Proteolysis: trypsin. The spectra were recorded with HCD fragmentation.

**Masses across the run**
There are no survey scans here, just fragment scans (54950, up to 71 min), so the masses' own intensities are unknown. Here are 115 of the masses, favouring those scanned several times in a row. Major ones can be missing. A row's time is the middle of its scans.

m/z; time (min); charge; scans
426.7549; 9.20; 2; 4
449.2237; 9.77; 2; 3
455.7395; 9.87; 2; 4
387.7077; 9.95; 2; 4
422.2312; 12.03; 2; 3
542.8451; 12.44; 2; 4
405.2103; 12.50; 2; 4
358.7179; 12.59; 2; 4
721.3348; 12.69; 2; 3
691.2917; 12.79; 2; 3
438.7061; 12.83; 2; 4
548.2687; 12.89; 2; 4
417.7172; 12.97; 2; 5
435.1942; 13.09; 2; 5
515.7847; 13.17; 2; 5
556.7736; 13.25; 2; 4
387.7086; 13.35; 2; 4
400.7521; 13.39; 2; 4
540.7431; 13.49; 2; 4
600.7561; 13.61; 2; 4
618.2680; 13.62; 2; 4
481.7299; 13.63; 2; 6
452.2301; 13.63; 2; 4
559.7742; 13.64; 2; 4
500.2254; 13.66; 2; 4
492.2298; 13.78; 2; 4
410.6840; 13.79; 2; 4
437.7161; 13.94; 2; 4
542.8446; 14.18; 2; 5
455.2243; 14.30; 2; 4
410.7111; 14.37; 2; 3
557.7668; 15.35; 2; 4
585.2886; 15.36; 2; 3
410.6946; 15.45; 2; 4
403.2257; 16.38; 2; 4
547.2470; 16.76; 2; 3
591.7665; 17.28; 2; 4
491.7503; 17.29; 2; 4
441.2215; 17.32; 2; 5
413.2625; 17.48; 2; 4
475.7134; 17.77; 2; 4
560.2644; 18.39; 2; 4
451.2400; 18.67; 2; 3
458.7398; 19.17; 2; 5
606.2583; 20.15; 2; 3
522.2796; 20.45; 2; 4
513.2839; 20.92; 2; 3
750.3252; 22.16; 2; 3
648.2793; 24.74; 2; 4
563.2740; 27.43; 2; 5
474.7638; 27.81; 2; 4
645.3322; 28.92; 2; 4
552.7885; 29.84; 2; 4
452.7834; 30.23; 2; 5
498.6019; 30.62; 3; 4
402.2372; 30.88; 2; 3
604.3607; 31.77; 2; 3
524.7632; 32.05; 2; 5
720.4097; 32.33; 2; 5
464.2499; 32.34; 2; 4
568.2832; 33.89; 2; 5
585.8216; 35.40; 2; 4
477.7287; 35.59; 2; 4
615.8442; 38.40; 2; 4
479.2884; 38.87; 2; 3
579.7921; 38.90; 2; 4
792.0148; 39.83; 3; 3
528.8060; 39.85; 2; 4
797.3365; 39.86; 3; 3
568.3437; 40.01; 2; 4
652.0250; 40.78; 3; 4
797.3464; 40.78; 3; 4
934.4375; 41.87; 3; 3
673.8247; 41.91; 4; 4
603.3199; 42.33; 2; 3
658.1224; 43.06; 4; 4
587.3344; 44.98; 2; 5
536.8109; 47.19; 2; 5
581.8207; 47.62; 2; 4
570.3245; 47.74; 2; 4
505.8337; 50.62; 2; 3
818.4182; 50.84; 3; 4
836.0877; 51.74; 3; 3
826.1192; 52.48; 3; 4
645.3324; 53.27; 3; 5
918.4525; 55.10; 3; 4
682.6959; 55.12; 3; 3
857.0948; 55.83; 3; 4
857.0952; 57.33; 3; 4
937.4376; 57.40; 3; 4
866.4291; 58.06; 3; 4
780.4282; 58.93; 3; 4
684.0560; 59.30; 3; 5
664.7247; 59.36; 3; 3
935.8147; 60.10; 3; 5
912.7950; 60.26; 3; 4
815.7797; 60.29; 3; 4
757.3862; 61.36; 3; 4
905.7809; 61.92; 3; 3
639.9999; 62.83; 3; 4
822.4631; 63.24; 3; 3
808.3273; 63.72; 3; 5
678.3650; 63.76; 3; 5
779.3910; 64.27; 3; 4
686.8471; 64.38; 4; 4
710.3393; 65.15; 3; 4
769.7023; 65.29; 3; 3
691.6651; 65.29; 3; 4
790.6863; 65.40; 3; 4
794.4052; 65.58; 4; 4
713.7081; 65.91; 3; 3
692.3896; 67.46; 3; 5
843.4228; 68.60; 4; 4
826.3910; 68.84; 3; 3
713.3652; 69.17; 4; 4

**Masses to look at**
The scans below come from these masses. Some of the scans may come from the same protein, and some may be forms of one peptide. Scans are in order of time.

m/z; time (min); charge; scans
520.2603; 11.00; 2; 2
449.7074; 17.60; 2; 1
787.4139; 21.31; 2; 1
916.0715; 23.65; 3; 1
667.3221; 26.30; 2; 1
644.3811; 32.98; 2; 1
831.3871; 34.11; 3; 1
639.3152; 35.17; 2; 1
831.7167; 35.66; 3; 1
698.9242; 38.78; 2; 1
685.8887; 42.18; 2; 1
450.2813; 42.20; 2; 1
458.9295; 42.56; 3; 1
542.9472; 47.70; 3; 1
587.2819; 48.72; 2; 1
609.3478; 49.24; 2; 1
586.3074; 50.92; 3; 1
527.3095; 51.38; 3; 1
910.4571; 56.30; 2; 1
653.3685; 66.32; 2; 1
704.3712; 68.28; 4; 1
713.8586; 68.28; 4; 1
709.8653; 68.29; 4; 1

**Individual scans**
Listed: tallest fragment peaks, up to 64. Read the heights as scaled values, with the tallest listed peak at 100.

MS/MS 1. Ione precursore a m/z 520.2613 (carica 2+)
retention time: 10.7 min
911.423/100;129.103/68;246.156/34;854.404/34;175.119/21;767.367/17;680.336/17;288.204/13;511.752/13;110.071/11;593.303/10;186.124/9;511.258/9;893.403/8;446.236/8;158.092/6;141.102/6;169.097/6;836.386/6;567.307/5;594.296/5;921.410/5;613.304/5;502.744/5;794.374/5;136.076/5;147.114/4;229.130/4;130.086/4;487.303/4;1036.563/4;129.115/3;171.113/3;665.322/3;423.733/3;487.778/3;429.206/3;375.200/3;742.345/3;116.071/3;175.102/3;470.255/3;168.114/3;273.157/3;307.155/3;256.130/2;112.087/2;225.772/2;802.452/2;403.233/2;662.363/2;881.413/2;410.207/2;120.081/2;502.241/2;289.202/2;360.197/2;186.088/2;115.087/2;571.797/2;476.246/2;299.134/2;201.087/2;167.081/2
Hits: {"KGSSSFAEAR": "99%"}
What each peak is: 175.119: y1+, 246.156: y2+, 375.200: y3+, 446.236: y4+, 593.303: y5+, 680.336: y6+, 767.367: y7+, 854.404: y8+, 911.423: y9+, 186.124: b2+, 273.157: b3+, 594.296: b6+, 665.322: b7+, 794.374: b8+, 158.092: y1-NH3+, 229.130: y2-NH3+, 836.386: y8-H2O+, 893.403: y9-H2O+, 168.114: b2-H2O+, 169.097: b2-NH3+, 256.130: b3-NH3+, 429.206: b5-H2O+, 511.258: precursor-H2O++, 511.752: precursor-NH3++, 201.087: internal-AE, 112.087: R-NH3 immonium, 120.081: F immonium, 129.115: R immonium

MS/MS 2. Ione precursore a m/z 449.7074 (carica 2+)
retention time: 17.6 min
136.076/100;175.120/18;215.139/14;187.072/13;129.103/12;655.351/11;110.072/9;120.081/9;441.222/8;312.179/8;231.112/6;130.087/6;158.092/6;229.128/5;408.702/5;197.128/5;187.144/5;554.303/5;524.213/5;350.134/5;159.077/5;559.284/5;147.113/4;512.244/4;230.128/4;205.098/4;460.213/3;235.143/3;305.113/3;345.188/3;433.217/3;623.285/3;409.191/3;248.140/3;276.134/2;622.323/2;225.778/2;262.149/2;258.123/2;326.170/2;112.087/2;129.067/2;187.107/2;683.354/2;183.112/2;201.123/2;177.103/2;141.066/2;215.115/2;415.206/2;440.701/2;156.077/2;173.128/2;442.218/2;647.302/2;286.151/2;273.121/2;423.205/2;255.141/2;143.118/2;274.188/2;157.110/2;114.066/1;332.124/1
Hits: {"QFVDM(+15.99)SR": "99%"}
What each peak is: 175.120: y1+, 262.149: y2+, 409.191: y3+, 524.213: y4+, 623.285: y5+, 276.134: b2+, 157.110: y1-H2O+, 158.092: y1-NH3+, 345.188: y3-CH4SO+, 460.213: y4-CH4SO+, 559.284: y5-CH4SO+, 258.123: b2-H2O+, 248.140: a2+, 440.701: precursor-H2O++, 112.087: R-NH3 immonium, 120.081: F immonium

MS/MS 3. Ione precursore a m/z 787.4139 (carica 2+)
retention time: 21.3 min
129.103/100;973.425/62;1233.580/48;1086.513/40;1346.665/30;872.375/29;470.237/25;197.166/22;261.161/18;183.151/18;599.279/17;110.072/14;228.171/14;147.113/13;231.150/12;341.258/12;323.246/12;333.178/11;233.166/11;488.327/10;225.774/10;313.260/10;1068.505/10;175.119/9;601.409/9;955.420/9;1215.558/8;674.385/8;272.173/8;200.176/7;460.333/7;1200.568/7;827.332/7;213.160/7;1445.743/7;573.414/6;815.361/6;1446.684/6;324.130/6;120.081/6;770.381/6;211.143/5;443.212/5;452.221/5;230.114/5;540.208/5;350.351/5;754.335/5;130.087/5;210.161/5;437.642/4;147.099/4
Hits: {"KVIFITGTDEHGEK": "99%"}
What each peak is: 147.113: y1+, 333.178: y3+, 470.237: y4+, 599.279: y5+, 815.361: y7+, 872.375: y8+, 973.425: y9+, 1086.513: y10+, 1233.580: y11+, 1346.665: y12+, 1445.743: y13+, 228.171: b2+, 341.258: b3+, 488.327: b4+, 601.409: b5+, 129.103: y1-H2O+, 130.087: y1-NH3+, 452.221: y4-H2O+, 955.420: y9-H2O+, 1068.505: y10-H2O+, 1215.558: y11-H2O+, 210.161: b2-H2O+, 211.143: b2-NH3+, 323.246: b3-H2O+, 200.176: a2+, 313.260: a3+, 460.333: a4+, 573.414: a5+, 213.160: internal-VI, 233.166: internal-IF-CO, 261.161: internal-IF, 324.130: internal-EHG, 110.072: H immonium, 120.081: F immonium

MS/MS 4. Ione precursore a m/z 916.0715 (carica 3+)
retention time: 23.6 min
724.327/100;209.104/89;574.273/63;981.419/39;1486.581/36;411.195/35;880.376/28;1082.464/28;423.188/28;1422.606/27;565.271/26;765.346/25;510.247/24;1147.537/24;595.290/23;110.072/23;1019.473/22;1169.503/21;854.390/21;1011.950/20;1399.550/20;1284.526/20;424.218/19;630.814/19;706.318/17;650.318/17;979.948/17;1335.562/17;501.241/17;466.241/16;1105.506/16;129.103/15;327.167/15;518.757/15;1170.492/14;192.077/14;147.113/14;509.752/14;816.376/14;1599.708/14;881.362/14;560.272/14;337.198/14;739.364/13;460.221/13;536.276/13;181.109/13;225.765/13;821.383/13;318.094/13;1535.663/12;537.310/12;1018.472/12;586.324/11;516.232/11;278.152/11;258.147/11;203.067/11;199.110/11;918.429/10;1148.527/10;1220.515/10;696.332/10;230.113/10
Hits: {"AHKEEEPPTQLSDDSTTDDNLM(+15.99)EK": "99%"}
What each peak is: 147.113: y1+, 423.188: y3+, 536.276: y4+, 650.318: y5+, 765.346: y6+, 880.376: y7+, 981.419: y8+, 1082.464: y9+, 1169.503: y10+, 1284.526: y11+, 1399.550: y12+, 1486.581: y13+, 1011.950: y18++, 209.104: b2+, 337.198: b3+, 466.241: b4+, 595.290: b5+, 724.327: b6+, 821.383: b7+, 411.195: b7++, 918.429: b8+, 1019.473: b9+, 510.247: b9++, 1147.537: b10+, 574.273: b10++, 630.814: b11++, 129.103: y1-H2O+, 258.147: y2-H2O+, 586.324: y5-CH4SO+, 816.376: y7-CH4SO+, 1018.472: y9-CH4SO+, 1105.506: y10-CH4SO+, 1335.562: y12-CH4SO+, 1535.663: y14-CH4SO+, 979.948: y18-CH4SO++, 706.318: b6-H2O+, 501.241: b9-H2O++, 565.271: b10-H2O++, 181.109: a2+, 696.332: a6+, 199.110: internal-PT, 203.067: internal-SD, 230.113: internal-TQ, 318.094: internal-SDD, 327.167: internal-PTQ, 424.218: internal-PPTQ, 516.232: internal-KEEE, 110.072: H immonium

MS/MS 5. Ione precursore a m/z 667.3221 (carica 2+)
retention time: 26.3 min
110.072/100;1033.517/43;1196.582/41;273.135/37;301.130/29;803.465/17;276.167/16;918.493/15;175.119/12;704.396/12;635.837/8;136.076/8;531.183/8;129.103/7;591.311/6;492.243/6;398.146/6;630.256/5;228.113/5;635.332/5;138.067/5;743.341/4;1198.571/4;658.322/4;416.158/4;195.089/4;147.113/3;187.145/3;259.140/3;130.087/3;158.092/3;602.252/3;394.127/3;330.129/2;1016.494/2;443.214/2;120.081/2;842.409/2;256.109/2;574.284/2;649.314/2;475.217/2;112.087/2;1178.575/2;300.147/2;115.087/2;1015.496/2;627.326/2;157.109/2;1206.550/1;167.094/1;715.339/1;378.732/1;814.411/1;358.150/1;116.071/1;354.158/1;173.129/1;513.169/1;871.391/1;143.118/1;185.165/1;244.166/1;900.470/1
Hits: {"HYDDVLVSETR": "99%"}
What each peak is: 175.119: y1+, 276.167: y2+, 492.243: y4+, 591.311: y5+, 704.396: y6+, 803.465: y7+, 918.493: y8+, 1033.517: y9+, 1196.582: y10+, 301.130: b2+, 416.158: b3+, 531.183: b4+, 630.256: b5+, 743.341: b6+, 842.409: b7+, 157.109: y1-H2O+, 158.092: y1-NH3+, 259.140: y2-NH3+, 475.217: y4-NH3+, 574.284: y5-NH3+, 1016.494: y9-NH3+, 1178.575: y10-H2O+, 398.146: b3-H2O+, 513.169: b4-H2O+, 273.135: a2+, 715.339: a6+, 814.411: a7+, 658.322: precursor-H2O++, 330.129: internal-DDV, 394.127: internal-YDD, 443.214: internal-DDVL, 110.072: H immonium, 112.087: R-NH3 immonium, 136.076: Y immonium

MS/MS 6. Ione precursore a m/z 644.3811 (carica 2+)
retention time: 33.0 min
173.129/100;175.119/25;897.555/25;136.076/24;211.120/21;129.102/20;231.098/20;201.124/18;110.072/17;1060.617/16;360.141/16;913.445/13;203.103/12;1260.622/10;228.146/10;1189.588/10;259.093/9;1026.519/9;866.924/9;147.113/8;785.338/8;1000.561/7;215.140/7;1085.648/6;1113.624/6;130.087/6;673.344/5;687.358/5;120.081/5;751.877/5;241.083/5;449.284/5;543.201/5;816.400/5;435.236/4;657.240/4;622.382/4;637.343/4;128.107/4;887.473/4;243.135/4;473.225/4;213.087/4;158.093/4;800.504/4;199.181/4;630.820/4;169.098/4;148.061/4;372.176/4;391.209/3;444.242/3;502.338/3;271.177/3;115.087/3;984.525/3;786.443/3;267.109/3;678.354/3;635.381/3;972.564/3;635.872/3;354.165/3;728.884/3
Hits: {"ARYPANITLLR": "99%"}
What each peak is: 175.119: y1+, 502.338: y4+, 800.504: y7+, 897.555: y8+, 449.284: y8++, 1060.617: y9+, 228.146: b2+, 391.209: b3+, 673.344: b6+, 887.473: b8+, 444.242: b8++, 1000.561: b9+, 158.093: y1-NH3+, 271.177: y2-NH3+, 211.120: b2-NH3+, 435.236: b8-H2O++, 972.564: a9+, 635.381: precursor-H2O++, 635.872: precursor-NH3++, 136.076: Y immonium

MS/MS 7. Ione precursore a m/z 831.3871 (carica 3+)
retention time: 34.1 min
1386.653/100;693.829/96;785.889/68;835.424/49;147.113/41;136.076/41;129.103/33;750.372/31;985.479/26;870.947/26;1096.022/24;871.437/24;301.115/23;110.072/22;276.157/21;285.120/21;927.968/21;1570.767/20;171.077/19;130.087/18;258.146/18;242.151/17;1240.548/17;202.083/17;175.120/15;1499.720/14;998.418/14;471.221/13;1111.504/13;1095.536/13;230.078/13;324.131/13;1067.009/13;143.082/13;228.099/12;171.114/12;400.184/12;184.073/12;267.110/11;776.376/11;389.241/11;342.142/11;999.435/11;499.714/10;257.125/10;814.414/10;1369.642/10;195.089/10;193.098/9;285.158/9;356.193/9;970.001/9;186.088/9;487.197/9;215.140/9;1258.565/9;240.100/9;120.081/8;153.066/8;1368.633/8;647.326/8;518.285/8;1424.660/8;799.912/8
Hits: {"GGSTGYDNAVALPAGGRGDEEELEK": "99%"}
What each peak is: 147.113: y1+, 276.157: y2+, 389.241: y3+, 518.285: y4+, 647.326: y5+, 776.376: y6+, 1386.653: y13+, 693.829: y13++, 1499.720: y14+, 750.372: y14++, 1570.767: y15+, 785.889: y15++, 835.424: y16++, 870.947: y17++, 927.968: y18++, 985.479: y19++, 1067.009: y20++, 202.083: b3+, 129.103: y1-H2O+, 130.087: y1-NH3+, 258.146: y2-H2O+, 1368.633: y13-H2O+, 1369.642: y13-NH3+, 184.073: b3-H2O+, 285.120: b4-H2O+, 342.142: b5-H2O+, 171.114: internal-AV, 186.088: internal-NA, 230.078: internal-DN, 242.151: internal-AVA, 285.158: internal-NAV, 301.115: internal-DNA, 356.193: internal-NAVA, 400.184: internal-DNAV, 136.076: Y immonium

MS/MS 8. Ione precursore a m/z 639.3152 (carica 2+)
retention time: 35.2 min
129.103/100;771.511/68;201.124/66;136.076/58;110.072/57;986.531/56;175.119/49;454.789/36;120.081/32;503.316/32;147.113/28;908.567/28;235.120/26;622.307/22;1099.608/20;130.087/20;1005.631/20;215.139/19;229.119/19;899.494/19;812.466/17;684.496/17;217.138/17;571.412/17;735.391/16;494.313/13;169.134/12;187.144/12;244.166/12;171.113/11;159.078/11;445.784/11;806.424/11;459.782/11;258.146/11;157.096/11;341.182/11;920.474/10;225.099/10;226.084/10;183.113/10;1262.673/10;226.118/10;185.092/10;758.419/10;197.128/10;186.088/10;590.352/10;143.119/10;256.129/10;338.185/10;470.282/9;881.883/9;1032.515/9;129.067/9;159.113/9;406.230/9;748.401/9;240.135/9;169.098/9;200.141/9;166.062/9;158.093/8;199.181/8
Hits: {"DLENALSESTAK": "99%"}
What each peak is: 147.113: y1+, 406.230: y4+, 622.307: y6+, 735.391: y7+, 806.424: y8+, 920.474: y9+, 229.119: b2+, 129.103: y1-H2O+, 130.087: y1-NH3+, 200.141: y2-H2O+, 201.124: a2+

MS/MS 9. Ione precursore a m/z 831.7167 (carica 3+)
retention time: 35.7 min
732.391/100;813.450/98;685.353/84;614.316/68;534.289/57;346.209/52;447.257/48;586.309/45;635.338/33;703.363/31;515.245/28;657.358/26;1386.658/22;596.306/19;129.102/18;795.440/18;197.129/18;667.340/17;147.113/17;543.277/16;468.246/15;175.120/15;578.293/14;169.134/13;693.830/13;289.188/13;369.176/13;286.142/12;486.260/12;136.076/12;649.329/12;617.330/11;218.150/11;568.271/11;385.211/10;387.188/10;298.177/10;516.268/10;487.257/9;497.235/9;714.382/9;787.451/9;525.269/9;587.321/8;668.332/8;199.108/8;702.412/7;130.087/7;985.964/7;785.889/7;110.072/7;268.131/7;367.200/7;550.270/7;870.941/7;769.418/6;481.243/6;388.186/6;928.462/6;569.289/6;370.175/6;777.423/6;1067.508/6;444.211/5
Relative to scan 7, this peptide measures about 0.99 Da heavier. Shared peaks include scan 7's y1+, y13+, y13++, y15++ and y17++. Moved by the same mass, divided by the ion's charge: scan 7's y18++ to 928.462, y19++ to 985.964, y20++ to 1067.508.
Hits: {"GGSTGYDN(+0.98)AVALPAGGRGDEEELEK": "90%"}
What each peak is: 147.113: y1+, 1386.658: y13+, 693.830: y13++, 785.889: y15++, 870.941: y17++, 928.462: y18++, 985.964: y19++, 1067.508: y20++, 129.102: y1-H2O+, 130.087: y1-NH3+, 136.076: Y immonium

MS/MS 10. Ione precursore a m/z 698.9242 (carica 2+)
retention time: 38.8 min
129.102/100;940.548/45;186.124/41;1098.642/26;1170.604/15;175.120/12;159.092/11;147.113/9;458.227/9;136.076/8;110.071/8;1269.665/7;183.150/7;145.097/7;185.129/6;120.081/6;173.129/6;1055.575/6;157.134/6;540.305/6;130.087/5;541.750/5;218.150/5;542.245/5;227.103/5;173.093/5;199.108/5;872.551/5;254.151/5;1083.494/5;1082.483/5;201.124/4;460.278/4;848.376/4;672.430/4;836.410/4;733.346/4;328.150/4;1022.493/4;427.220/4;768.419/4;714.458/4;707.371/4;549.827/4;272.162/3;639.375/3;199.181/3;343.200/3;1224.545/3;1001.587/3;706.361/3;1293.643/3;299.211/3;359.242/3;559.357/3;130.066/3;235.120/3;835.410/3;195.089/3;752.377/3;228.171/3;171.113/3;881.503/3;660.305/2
Hits: {"IGKPETVLVELAK": "50%", "IGKPETVLVEIAK": "50%"}
What each peak is, taking the likeliest candidate: 147.113: y1+, 218.150: y2+, 460.278: y4+, 672.430: y6+, 872.551: y8+, 1001.587: y9+, 1098.642: y10+, 549.827: y10++, 171.113: b2+, 299.211: b3+, 129.102: y1-H2O+, 130.087: y1-NH3+, 201.124: y2-NH3+
Likely also present: KVDDPELLEAIR [z=2] - 175.120: y1+, 228.171: b2+, 343.200: b3+, 359.242: y3+, 458.227: b4+, 714.458: y6+, 940.548: y8+, 1055.575: y9+, 1170.604: y10+, 1269.665: y11+

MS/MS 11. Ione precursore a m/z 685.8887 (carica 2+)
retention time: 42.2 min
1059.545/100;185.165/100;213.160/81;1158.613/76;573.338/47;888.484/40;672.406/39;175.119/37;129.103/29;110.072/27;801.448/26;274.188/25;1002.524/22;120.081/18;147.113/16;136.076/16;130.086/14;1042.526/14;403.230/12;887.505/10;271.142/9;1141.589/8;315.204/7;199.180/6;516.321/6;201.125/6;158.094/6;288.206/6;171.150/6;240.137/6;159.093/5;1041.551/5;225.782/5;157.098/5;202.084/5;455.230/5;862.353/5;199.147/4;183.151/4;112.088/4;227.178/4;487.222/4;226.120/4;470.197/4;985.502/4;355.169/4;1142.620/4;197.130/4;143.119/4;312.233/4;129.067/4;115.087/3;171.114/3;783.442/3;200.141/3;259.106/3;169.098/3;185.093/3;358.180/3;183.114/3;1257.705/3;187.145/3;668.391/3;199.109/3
Hits: {"LVVGNSEVGIEVR": "99%"}
What each peak is: 175.119: y1+, 274.188: y2+, 403.230: y3+, 516.321: y4+, 573.338: y5+, 672.406: y6+, 801.448: y7+, 888.484: y8+, 1002.524: y9+, 1059.545: y10+, 1158.613: y11+, 213.160: b2+, 312.233: b3+, 158.094: y1-NH3+, 783.442: y7-H2O+, 985.502: y9-NH3+, 1042.526: y10-NH3+, 1141.589: y11-NH3+, 185.165: a2+, 129.103: internal-VG-CO, 143.119: internal-GI-CO, 157.098: internal-VG, 171.114: internal-GI, 171.150: internal-VV-CO, 199.147: internal-VV, 202.084: internal-NS, 259.106: internal-GNS, 271.142: internal-VGN, 112.088: R-NH3 immonium

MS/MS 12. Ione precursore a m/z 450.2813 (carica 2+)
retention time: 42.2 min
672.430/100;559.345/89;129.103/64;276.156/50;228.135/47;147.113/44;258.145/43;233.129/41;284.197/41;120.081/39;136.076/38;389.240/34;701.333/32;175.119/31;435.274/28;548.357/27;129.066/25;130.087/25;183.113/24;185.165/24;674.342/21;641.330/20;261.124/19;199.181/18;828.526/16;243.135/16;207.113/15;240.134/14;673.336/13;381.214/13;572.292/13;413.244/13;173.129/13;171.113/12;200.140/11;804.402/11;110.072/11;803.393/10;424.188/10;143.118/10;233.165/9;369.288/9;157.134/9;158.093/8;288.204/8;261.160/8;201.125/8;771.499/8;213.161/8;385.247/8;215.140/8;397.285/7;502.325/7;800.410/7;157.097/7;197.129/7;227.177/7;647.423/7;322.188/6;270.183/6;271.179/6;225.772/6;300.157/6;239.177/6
Hits: {"AGVLGLIEK": "99%"}
What each peak is: 147.113: y1+, 276.156: y2+, 389.240: y3+, 502.325: y4+, 559.345: y5+, 672.430: y6+, 771.499: y7+, 828.526: y8+, 129.066: b2+, 228.135: b3+, 129.103: y1-H2O+, 130.087: y1-NH3+, 258.145: y2-H2O+, 200.140: a3+, 270.183: internal-GVL, 284.197: internal-LGL, 397.285: internal-LGLI, 413.244: internal-GLIE

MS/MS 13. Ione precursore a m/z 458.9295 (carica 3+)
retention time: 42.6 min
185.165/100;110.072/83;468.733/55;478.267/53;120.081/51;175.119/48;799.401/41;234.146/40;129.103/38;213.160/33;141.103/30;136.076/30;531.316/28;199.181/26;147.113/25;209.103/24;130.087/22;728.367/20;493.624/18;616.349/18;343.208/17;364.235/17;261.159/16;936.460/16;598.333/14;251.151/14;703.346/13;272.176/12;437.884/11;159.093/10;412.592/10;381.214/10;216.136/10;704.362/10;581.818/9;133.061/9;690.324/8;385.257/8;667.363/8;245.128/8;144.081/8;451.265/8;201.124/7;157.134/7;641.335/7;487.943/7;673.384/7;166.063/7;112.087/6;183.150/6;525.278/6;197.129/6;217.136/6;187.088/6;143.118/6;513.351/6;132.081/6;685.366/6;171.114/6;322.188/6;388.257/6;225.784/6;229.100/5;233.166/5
Hits: {"LVLLHASYPFSK": "99%"}
What each peak is: 147.113: y1+, 234.146: y2+, 381.214: y3+, 478.267: y4+, 641.335: y5+, 728.367: y6+, 799.401: y7+, 936.460: y8+, 468.733: y8++, 525.278: y9++, 581.818: y10++, 213.160: b2+, 129.103: y1-H2O+, 130.087: y1-NH3+, 216.136: y2-H2O+, 185.165: a2+, 209.103: internal-HA, 217.136: internal-PF-CO, 245.128: internal-PF, 251.151: internal-LH, 322.188: internal-LHA, 364.235: internal-LLH, 110.072: H immonium, 120.081: F immonium, 136.076: Y immonium

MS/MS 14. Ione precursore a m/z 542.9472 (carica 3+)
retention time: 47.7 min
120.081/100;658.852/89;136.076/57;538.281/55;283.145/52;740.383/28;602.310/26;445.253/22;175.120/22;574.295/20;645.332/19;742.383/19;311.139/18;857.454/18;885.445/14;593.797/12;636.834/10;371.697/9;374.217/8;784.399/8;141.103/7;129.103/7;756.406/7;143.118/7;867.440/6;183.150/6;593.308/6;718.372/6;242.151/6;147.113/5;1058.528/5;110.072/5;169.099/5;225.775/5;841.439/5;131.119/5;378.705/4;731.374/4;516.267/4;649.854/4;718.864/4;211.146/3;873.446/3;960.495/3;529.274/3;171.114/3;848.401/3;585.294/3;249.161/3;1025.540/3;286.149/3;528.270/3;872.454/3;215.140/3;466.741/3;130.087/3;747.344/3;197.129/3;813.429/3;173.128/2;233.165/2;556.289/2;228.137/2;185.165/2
Hits: unidentified

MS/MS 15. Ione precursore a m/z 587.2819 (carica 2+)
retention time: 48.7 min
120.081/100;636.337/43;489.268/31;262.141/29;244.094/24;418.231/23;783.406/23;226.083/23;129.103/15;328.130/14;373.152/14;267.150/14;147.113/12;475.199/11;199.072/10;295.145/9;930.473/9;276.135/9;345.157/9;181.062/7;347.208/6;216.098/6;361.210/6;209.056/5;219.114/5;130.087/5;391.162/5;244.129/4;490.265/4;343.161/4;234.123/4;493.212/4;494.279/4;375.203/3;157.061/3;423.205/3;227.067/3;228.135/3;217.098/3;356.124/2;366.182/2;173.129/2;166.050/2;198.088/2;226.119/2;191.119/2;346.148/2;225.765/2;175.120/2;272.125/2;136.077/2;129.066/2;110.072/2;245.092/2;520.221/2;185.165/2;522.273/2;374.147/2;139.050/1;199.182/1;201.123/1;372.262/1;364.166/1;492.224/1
Hits: {"ENFFFAGVDK": "99%"}
What each peak is: 147.113: y1+, 262.141: y2+, 361.210: y3+, 418.231: y4+, 489.268: y5+, 636.337: y6+, 783.406: y7+, 930.473: y8+, 244.094: b2+, 391.162: b3+, 129.103: y1-H2O+, 130.087: y1-NH3+, 244.129: y2-H2O+, 226.083: b2-H2O+, 227.067: b2-NH3+, 373.152: b3-H2O+, 520.221: b4-H2O+, 216.098: a2+, 129.066: internal-AG, 191.119: internal-FA-CO, 219.114: internal-FA, 228.135: internal-AGV, 267.150: internal-FF-CO, 272.125: internal-GVD, 276.135: internal-FAG, 295.145: internal-FF, 343.161: internal-AGVD, 366.182: internal-FFA, 375.203: internal-FAGV, 423.205: internal-FFAG, 120.081: F immonium

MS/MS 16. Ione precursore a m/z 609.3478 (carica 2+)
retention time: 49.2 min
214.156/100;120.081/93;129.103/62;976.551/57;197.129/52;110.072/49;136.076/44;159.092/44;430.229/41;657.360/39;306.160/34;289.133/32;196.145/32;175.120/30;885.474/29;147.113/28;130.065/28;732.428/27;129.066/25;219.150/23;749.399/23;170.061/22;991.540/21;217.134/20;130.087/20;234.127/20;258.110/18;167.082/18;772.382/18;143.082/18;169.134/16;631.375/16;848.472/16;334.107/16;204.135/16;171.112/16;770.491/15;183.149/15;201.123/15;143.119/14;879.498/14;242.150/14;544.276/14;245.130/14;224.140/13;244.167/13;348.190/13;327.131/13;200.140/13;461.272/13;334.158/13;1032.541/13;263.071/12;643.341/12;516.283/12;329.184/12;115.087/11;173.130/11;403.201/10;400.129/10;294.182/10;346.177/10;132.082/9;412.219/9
Hits: {"QIPFTGILSNK": "99%"}
What each peak is: 147.113: y1+, 348.190: y3+, 461.272: y4+, 631.375: y6+, 732.428: y7+, 879.498: y8+, 976.551: y9+, 242.150: b2+, 129.103: y1-H2O+, 130.087: y1-NH3+, 224.140: b2-H2O+, 214.156: a2+, 346.177: internal-PFT, 403.201: internal-PFTG, 516.283: internal-PFTGI, 120.081: F immonium
Likely also present: WFLEVNPEGK [z=2] - 204.135: y2+, 334.158: b2+, 430.229: y4+, 544.276: y5+, 643.341: y6+, 772.382: y7+, 885.474: y8+, 1032.541: y9+

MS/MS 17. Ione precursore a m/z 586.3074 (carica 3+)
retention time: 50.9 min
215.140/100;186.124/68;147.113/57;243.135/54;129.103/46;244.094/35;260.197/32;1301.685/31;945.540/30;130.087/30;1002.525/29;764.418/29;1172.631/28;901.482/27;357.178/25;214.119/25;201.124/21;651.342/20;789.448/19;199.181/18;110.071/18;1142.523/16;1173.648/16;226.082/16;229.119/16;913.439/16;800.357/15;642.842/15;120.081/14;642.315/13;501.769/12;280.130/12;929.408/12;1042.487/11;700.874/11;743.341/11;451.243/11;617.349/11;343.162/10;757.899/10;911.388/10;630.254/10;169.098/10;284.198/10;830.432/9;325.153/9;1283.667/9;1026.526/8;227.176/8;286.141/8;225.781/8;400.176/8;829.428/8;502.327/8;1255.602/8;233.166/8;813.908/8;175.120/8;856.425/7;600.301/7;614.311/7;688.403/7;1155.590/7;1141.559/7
Hits: {"IENVEGLTHFDEILK": "99%"}
What each peak is: 147.113: y1+, 260.197: y2+, 502.327: y4+, 617.349: y5+, 764.418: y6+, 901.482: y7+, 451.243: y7++, 1002.525: y8+, 501.769: y8++, 1172.631: y10+, 1301.685: y11+, 651.342: y11++, 700.874: y12++, 757.899: y13++, 243.135: b2+, 357.178: b3+, 642.315: b6+, 1255.602: b11+, 129.103: y1-H2O+, 130.087: y1-NH3+, 1155.590: y10-NH3+, 1283.667: y11-H2O+, 813.908: y14-NH3++, 215.140: a2+, 186.124: internal-NV-CO, 201.124: internal-VE-CO, 214.119: internal-NV, 226.082: internal-EN-H2O, 229.119: internal-VE, 244.094: internal-EN, 286.141: internal-VEG, 325.153: internal-ENV-H2O, 343.162: internal-ENV, 110.071: H immonium, 120.081: F immonium
Likely also present: LLGVTSLDVVR [z=2] - 175.120: y1+, 227.176: b2+, 284.198: b3+, 688.403: y6+, 789.448: y7+, 945.540: y9+

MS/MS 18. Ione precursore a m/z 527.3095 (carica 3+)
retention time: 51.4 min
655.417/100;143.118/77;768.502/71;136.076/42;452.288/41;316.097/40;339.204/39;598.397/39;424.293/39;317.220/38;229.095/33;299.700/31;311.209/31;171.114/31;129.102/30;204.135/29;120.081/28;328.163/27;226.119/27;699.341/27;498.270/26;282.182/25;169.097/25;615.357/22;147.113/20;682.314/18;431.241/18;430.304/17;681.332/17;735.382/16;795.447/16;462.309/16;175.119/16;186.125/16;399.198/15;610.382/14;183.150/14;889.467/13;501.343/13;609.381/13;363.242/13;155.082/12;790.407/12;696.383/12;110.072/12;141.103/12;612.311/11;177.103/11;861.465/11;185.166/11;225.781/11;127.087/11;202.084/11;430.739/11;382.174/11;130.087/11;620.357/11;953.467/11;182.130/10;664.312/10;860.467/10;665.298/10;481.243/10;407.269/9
Hits: {"AVNNVNSIIGPALIGK": "99%"}
What each peak is: 147.113: y1+, 204.135: y2+, 317.220: y3+, 430.304: y4+, 501.343: y5+, 598.397: y6+, 299.700: y6++, 655.417: y7+, 768.502: y8+, 171.114: b2+, 399.198: b4+, 498.270: b5+, 612.311: b6+, 699.341: b7+, 129.102: y1-H2O+, 130.087: y1-NH3+, 186.125: y2-H2O+, 382.174: b4-NH3+, 481.243: b5-NH3+, 681.332: b7-H2O+, 682.314: b7-NH3+, 143.118: a2+, 127.087: internal-GP-CO, 141.103: internal-PA-CO, 155.082: internal-GP, 169.097: internal-PA, 202.084: internal-NS, 226.119: internal-GPA, 229.095: internal-NN, 282.182: internal-PAL, 328.163: internal-VNN, 339.204: internal-IGPA, 452.288: internal-PALIG

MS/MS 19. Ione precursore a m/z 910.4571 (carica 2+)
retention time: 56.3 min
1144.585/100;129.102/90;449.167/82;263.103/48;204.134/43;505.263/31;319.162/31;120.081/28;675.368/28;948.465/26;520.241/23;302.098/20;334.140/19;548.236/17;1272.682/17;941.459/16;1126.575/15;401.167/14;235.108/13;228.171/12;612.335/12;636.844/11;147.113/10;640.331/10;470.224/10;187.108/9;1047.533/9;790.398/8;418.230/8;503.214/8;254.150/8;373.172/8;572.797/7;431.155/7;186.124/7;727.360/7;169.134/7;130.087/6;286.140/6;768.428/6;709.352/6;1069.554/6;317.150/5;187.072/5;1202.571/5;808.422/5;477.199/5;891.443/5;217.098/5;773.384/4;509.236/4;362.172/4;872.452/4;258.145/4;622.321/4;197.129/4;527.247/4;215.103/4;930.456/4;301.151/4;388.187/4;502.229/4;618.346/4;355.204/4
Hits: {"FDADVKPVGTDGISVDGK": "99%"}
What each peak is: 147.113: y1+, 204.134: y2+, 319.162: y3+, 418.230: y4+, 505.263: y5+, 618.346: y6+, 675.368: y7+, 790.398: y8+, 891.443: y9+, 948.465: y10+, 1047.533: y11+, 1144.585: y12+, 572.797: y12++, 1272.682: y13+, 636.844: y13++, 263.103: b2+, 334.140: b3+, 449.167: b4+, 548.236: b5+, 773.384: b7+, 872.452: b8+, 1202.571: b12+, 129.102: y1-H2O+, 130.087: y1-NH3+, 186.124: y2-H2O+, 187.108: y2-NH3+, 301.151: y3-H2O+, 930.456: y10-H2O+, 1126.575: y12-H2O+, 431.155: b4-H2O+, 235.108: a2+, 520.241: a5+, 169.134: internal-PV-CO, 187.072: internal-DA, 197.129: internal-PV, 215.103: internal-DV, 228.171: internal-VK, 254.150: internal-PVG, 258.145: internal-VGT, 286.140: internal-ADV, 302.098: internal-DAD, 373.172: internal-VGTD, 401.167: internal-DADV, 470.224: internal-PVGTD, 527.247: internal-PVGTDG, 120.081: F immonium

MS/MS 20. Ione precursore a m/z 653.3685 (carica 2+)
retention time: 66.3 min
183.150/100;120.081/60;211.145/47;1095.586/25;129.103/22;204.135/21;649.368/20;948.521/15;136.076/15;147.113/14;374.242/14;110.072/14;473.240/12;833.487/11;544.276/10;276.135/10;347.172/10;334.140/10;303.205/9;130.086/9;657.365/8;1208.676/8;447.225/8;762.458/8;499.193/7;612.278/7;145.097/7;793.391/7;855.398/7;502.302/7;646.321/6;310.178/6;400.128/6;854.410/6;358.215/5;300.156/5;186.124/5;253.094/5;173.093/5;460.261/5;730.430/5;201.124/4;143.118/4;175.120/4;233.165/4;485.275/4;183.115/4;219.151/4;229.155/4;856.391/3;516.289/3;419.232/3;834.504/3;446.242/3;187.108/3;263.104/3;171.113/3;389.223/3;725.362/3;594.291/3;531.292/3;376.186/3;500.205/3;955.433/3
Hits: {"PLFDAIFQAVGK": "90%"}
What each peak is: 147.113: y1+, 204.135: y2+, 303.205: y3+, 374.242: y4+, 502.302: y5+, 649.368: y6+, 762.458: y7+, 833.487: y8+, 948.521: y9+, 1095.586: y10+, 1208.676: y11+, 211.145: b2+, 358.215: b3+, 473.240: b4+, 544.276: b5+, 657.365: b6+, 129.103: y1-H2O+, 130.086: y1-NH3+, 186.124: y2-H2O+, 187.108: y2-NH3+, 485.275: y5-NH3+, 183.150: a2+, 143.118: internal-AV-CO, 171.113: internal-AV, 263.104: internal-FD, 276.135: internal-FQ, 300.156: internal-DAI, 334.140: internal-FDA, 347.172: internal-FQA, 376.186: internal-LFD, 389.223: internal-IFQ, 446.242: internal-FQAV, 447.225: internal-LFDA, 460.261: internal-AIFQ, 120.081: F immonium

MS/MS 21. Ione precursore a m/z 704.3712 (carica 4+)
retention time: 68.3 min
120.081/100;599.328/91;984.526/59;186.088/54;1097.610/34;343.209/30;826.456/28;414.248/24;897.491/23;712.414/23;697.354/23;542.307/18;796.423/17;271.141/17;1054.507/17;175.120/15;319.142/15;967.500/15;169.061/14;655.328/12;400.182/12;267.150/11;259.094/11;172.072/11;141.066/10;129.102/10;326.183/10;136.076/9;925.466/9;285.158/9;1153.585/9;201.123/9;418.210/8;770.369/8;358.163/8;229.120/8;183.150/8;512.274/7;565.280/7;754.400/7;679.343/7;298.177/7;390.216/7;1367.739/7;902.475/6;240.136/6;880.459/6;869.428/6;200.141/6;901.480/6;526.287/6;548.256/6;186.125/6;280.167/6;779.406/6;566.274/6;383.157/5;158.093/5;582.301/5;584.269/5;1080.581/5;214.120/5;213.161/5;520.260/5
Hits: {"ANVDPSLVEEVFFGNVLSANLGQAPAR": "90%"}
What each peak is: 175.120: y1+, 343.209: y3+, 414.248: y4+, 542.307: y5+, 599.328: y6+, 712.414: y7+, 826.456: y8+, 897.491: y9+, 984.526: y10+, 1097.610: y11+, 1367.739: y14+, 186.088: b2+, 285.158: b3+, 400.182: b4+, 584.269: b6+, 697.354: b7+, 796.423: b8+, 925.466: b9+, 1054.507: b10+, 1153.585: b11+, 326.183: y3-NH3+, 582.301: y6-NH3+, 880.459: y9-NH3+, 967.500: y10-NH3+, 1080.581: y11-NH3+, 169.061: b2-NH3+, 383.157: b4-NH3+, 679.343: b7-H2O+, 158.093: a2+, 172.072: internal-GN, 186.125: internal-NV-CO, 201.123: internal-SL, 213.161: internal-LV, 214.120: internal-NV, 229.120: internal-VE, 240.136: internal-APA, 259.094: internal-EE, 271.141: internal-GNV, 280.167: internal-PSL-H2O, 298.177: internal-PSL, 319.142: internal-FGN, 358.163: internal-VEE, 418.210: internal-FGNV, 526.287: internal-PSLVE, 655.328: internal-PSLVEE, 120.081: F immonium

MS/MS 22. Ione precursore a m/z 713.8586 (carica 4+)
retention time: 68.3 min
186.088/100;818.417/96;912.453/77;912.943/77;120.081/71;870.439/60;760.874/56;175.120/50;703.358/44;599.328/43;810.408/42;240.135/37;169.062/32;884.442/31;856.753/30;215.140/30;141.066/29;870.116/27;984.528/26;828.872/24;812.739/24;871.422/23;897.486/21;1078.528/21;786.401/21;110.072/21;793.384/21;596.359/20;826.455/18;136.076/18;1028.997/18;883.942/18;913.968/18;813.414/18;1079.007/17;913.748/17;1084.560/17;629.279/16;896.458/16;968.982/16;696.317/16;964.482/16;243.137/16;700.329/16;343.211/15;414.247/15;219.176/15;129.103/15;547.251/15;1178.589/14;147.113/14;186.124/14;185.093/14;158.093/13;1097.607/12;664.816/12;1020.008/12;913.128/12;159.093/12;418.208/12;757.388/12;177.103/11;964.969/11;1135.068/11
Compared with scan 21, this peptide measures about 37.95 Da heavier. Recurring here: scan 21's y1+, y3+, y4+, y6+, y8+, y9+, y10+ and y11+.
Hits: {"ANVDPSLVEEVFFGNVLSANLGQAPAR, carrying a potassium ion in place of a proton (+37.956 Da) at an undetermined site": "90%"}
What each peak is: 175.120: y1+, 343.211: y3+, 414.247: y4+, 599.328: y6+, 826.455: y8+, 897.486: y9+, 984.528: y10+, 1097.607: y11+, 964.482: y18++, 1028.997: y19++, 1078.528: y20++, 1135.068: y21++, 1178.589: y22++, 186.088: b2+, 169.062: b2-NH3+, 158.093: a2+, 240.135: internal-APA, 418.208: internal-FGNV, 120.081: F immonium

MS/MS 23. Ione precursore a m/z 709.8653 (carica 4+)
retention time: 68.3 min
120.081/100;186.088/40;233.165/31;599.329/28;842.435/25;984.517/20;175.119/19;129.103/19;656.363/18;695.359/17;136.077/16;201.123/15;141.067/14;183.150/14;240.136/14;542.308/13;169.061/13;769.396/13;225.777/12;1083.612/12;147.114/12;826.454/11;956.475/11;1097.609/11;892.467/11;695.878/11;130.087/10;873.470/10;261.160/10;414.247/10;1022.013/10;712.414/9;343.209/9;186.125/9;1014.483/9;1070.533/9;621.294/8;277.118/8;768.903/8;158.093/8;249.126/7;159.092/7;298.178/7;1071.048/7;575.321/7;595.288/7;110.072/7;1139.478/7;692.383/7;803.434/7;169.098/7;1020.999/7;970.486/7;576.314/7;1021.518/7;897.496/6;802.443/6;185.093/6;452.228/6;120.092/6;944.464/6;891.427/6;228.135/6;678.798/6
Hits: unidentified

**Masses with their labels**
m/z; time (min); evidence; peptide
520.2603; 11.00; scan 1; KGSSSFAEAR
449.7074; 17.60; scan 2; QFVDM(+15.99)SR
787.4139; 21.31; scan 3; KVIFITGTDEHGEK
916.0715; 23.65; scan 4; AHKEEEPPTQLSDDSTTDDNLM(+15.99)EK
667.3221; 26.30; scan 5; HYDDVLVSETR
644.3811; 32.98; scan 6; ARYPANITLLR
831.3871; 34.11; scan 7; GGSTGYDNAVALPAGGRGDEEELEK
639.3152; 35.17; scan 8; DLENALSESTAK
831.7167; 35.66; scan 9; GGSTGYDN(+0.98)AVALPAGGRGDEEELEK
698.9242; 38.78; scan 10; IGKPETVLVELAK (I or L uncertain)
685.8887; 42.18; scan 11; LVVGNSEVGIEVR
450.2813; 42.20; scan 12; AGVLGLIEK
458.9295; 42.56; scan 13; LVLLHASYPFSK
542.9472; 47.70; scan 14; unknown
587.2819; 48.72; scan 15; ENFFFAGVDK
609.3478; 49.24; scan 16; QIPFTGILSNK
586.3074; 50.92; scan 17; IENVEGLTHFDEILK
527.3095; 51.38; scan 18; AVNNVNSIIGPALIGK
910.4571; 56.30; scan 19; FDADVKPVGTDGISVDGK
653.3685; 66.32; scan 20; PLFDAIFQAVGK
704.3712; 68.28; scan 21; ANVDPSLVEEVFFGNVLSANLGQAPAR
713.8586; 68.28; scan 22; ANVDPSLVEEVFFGNVLSANLGQAPAR plus a potassium ion in place of a proton (+37.956 Da), site not determined
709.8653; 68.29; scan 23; unknown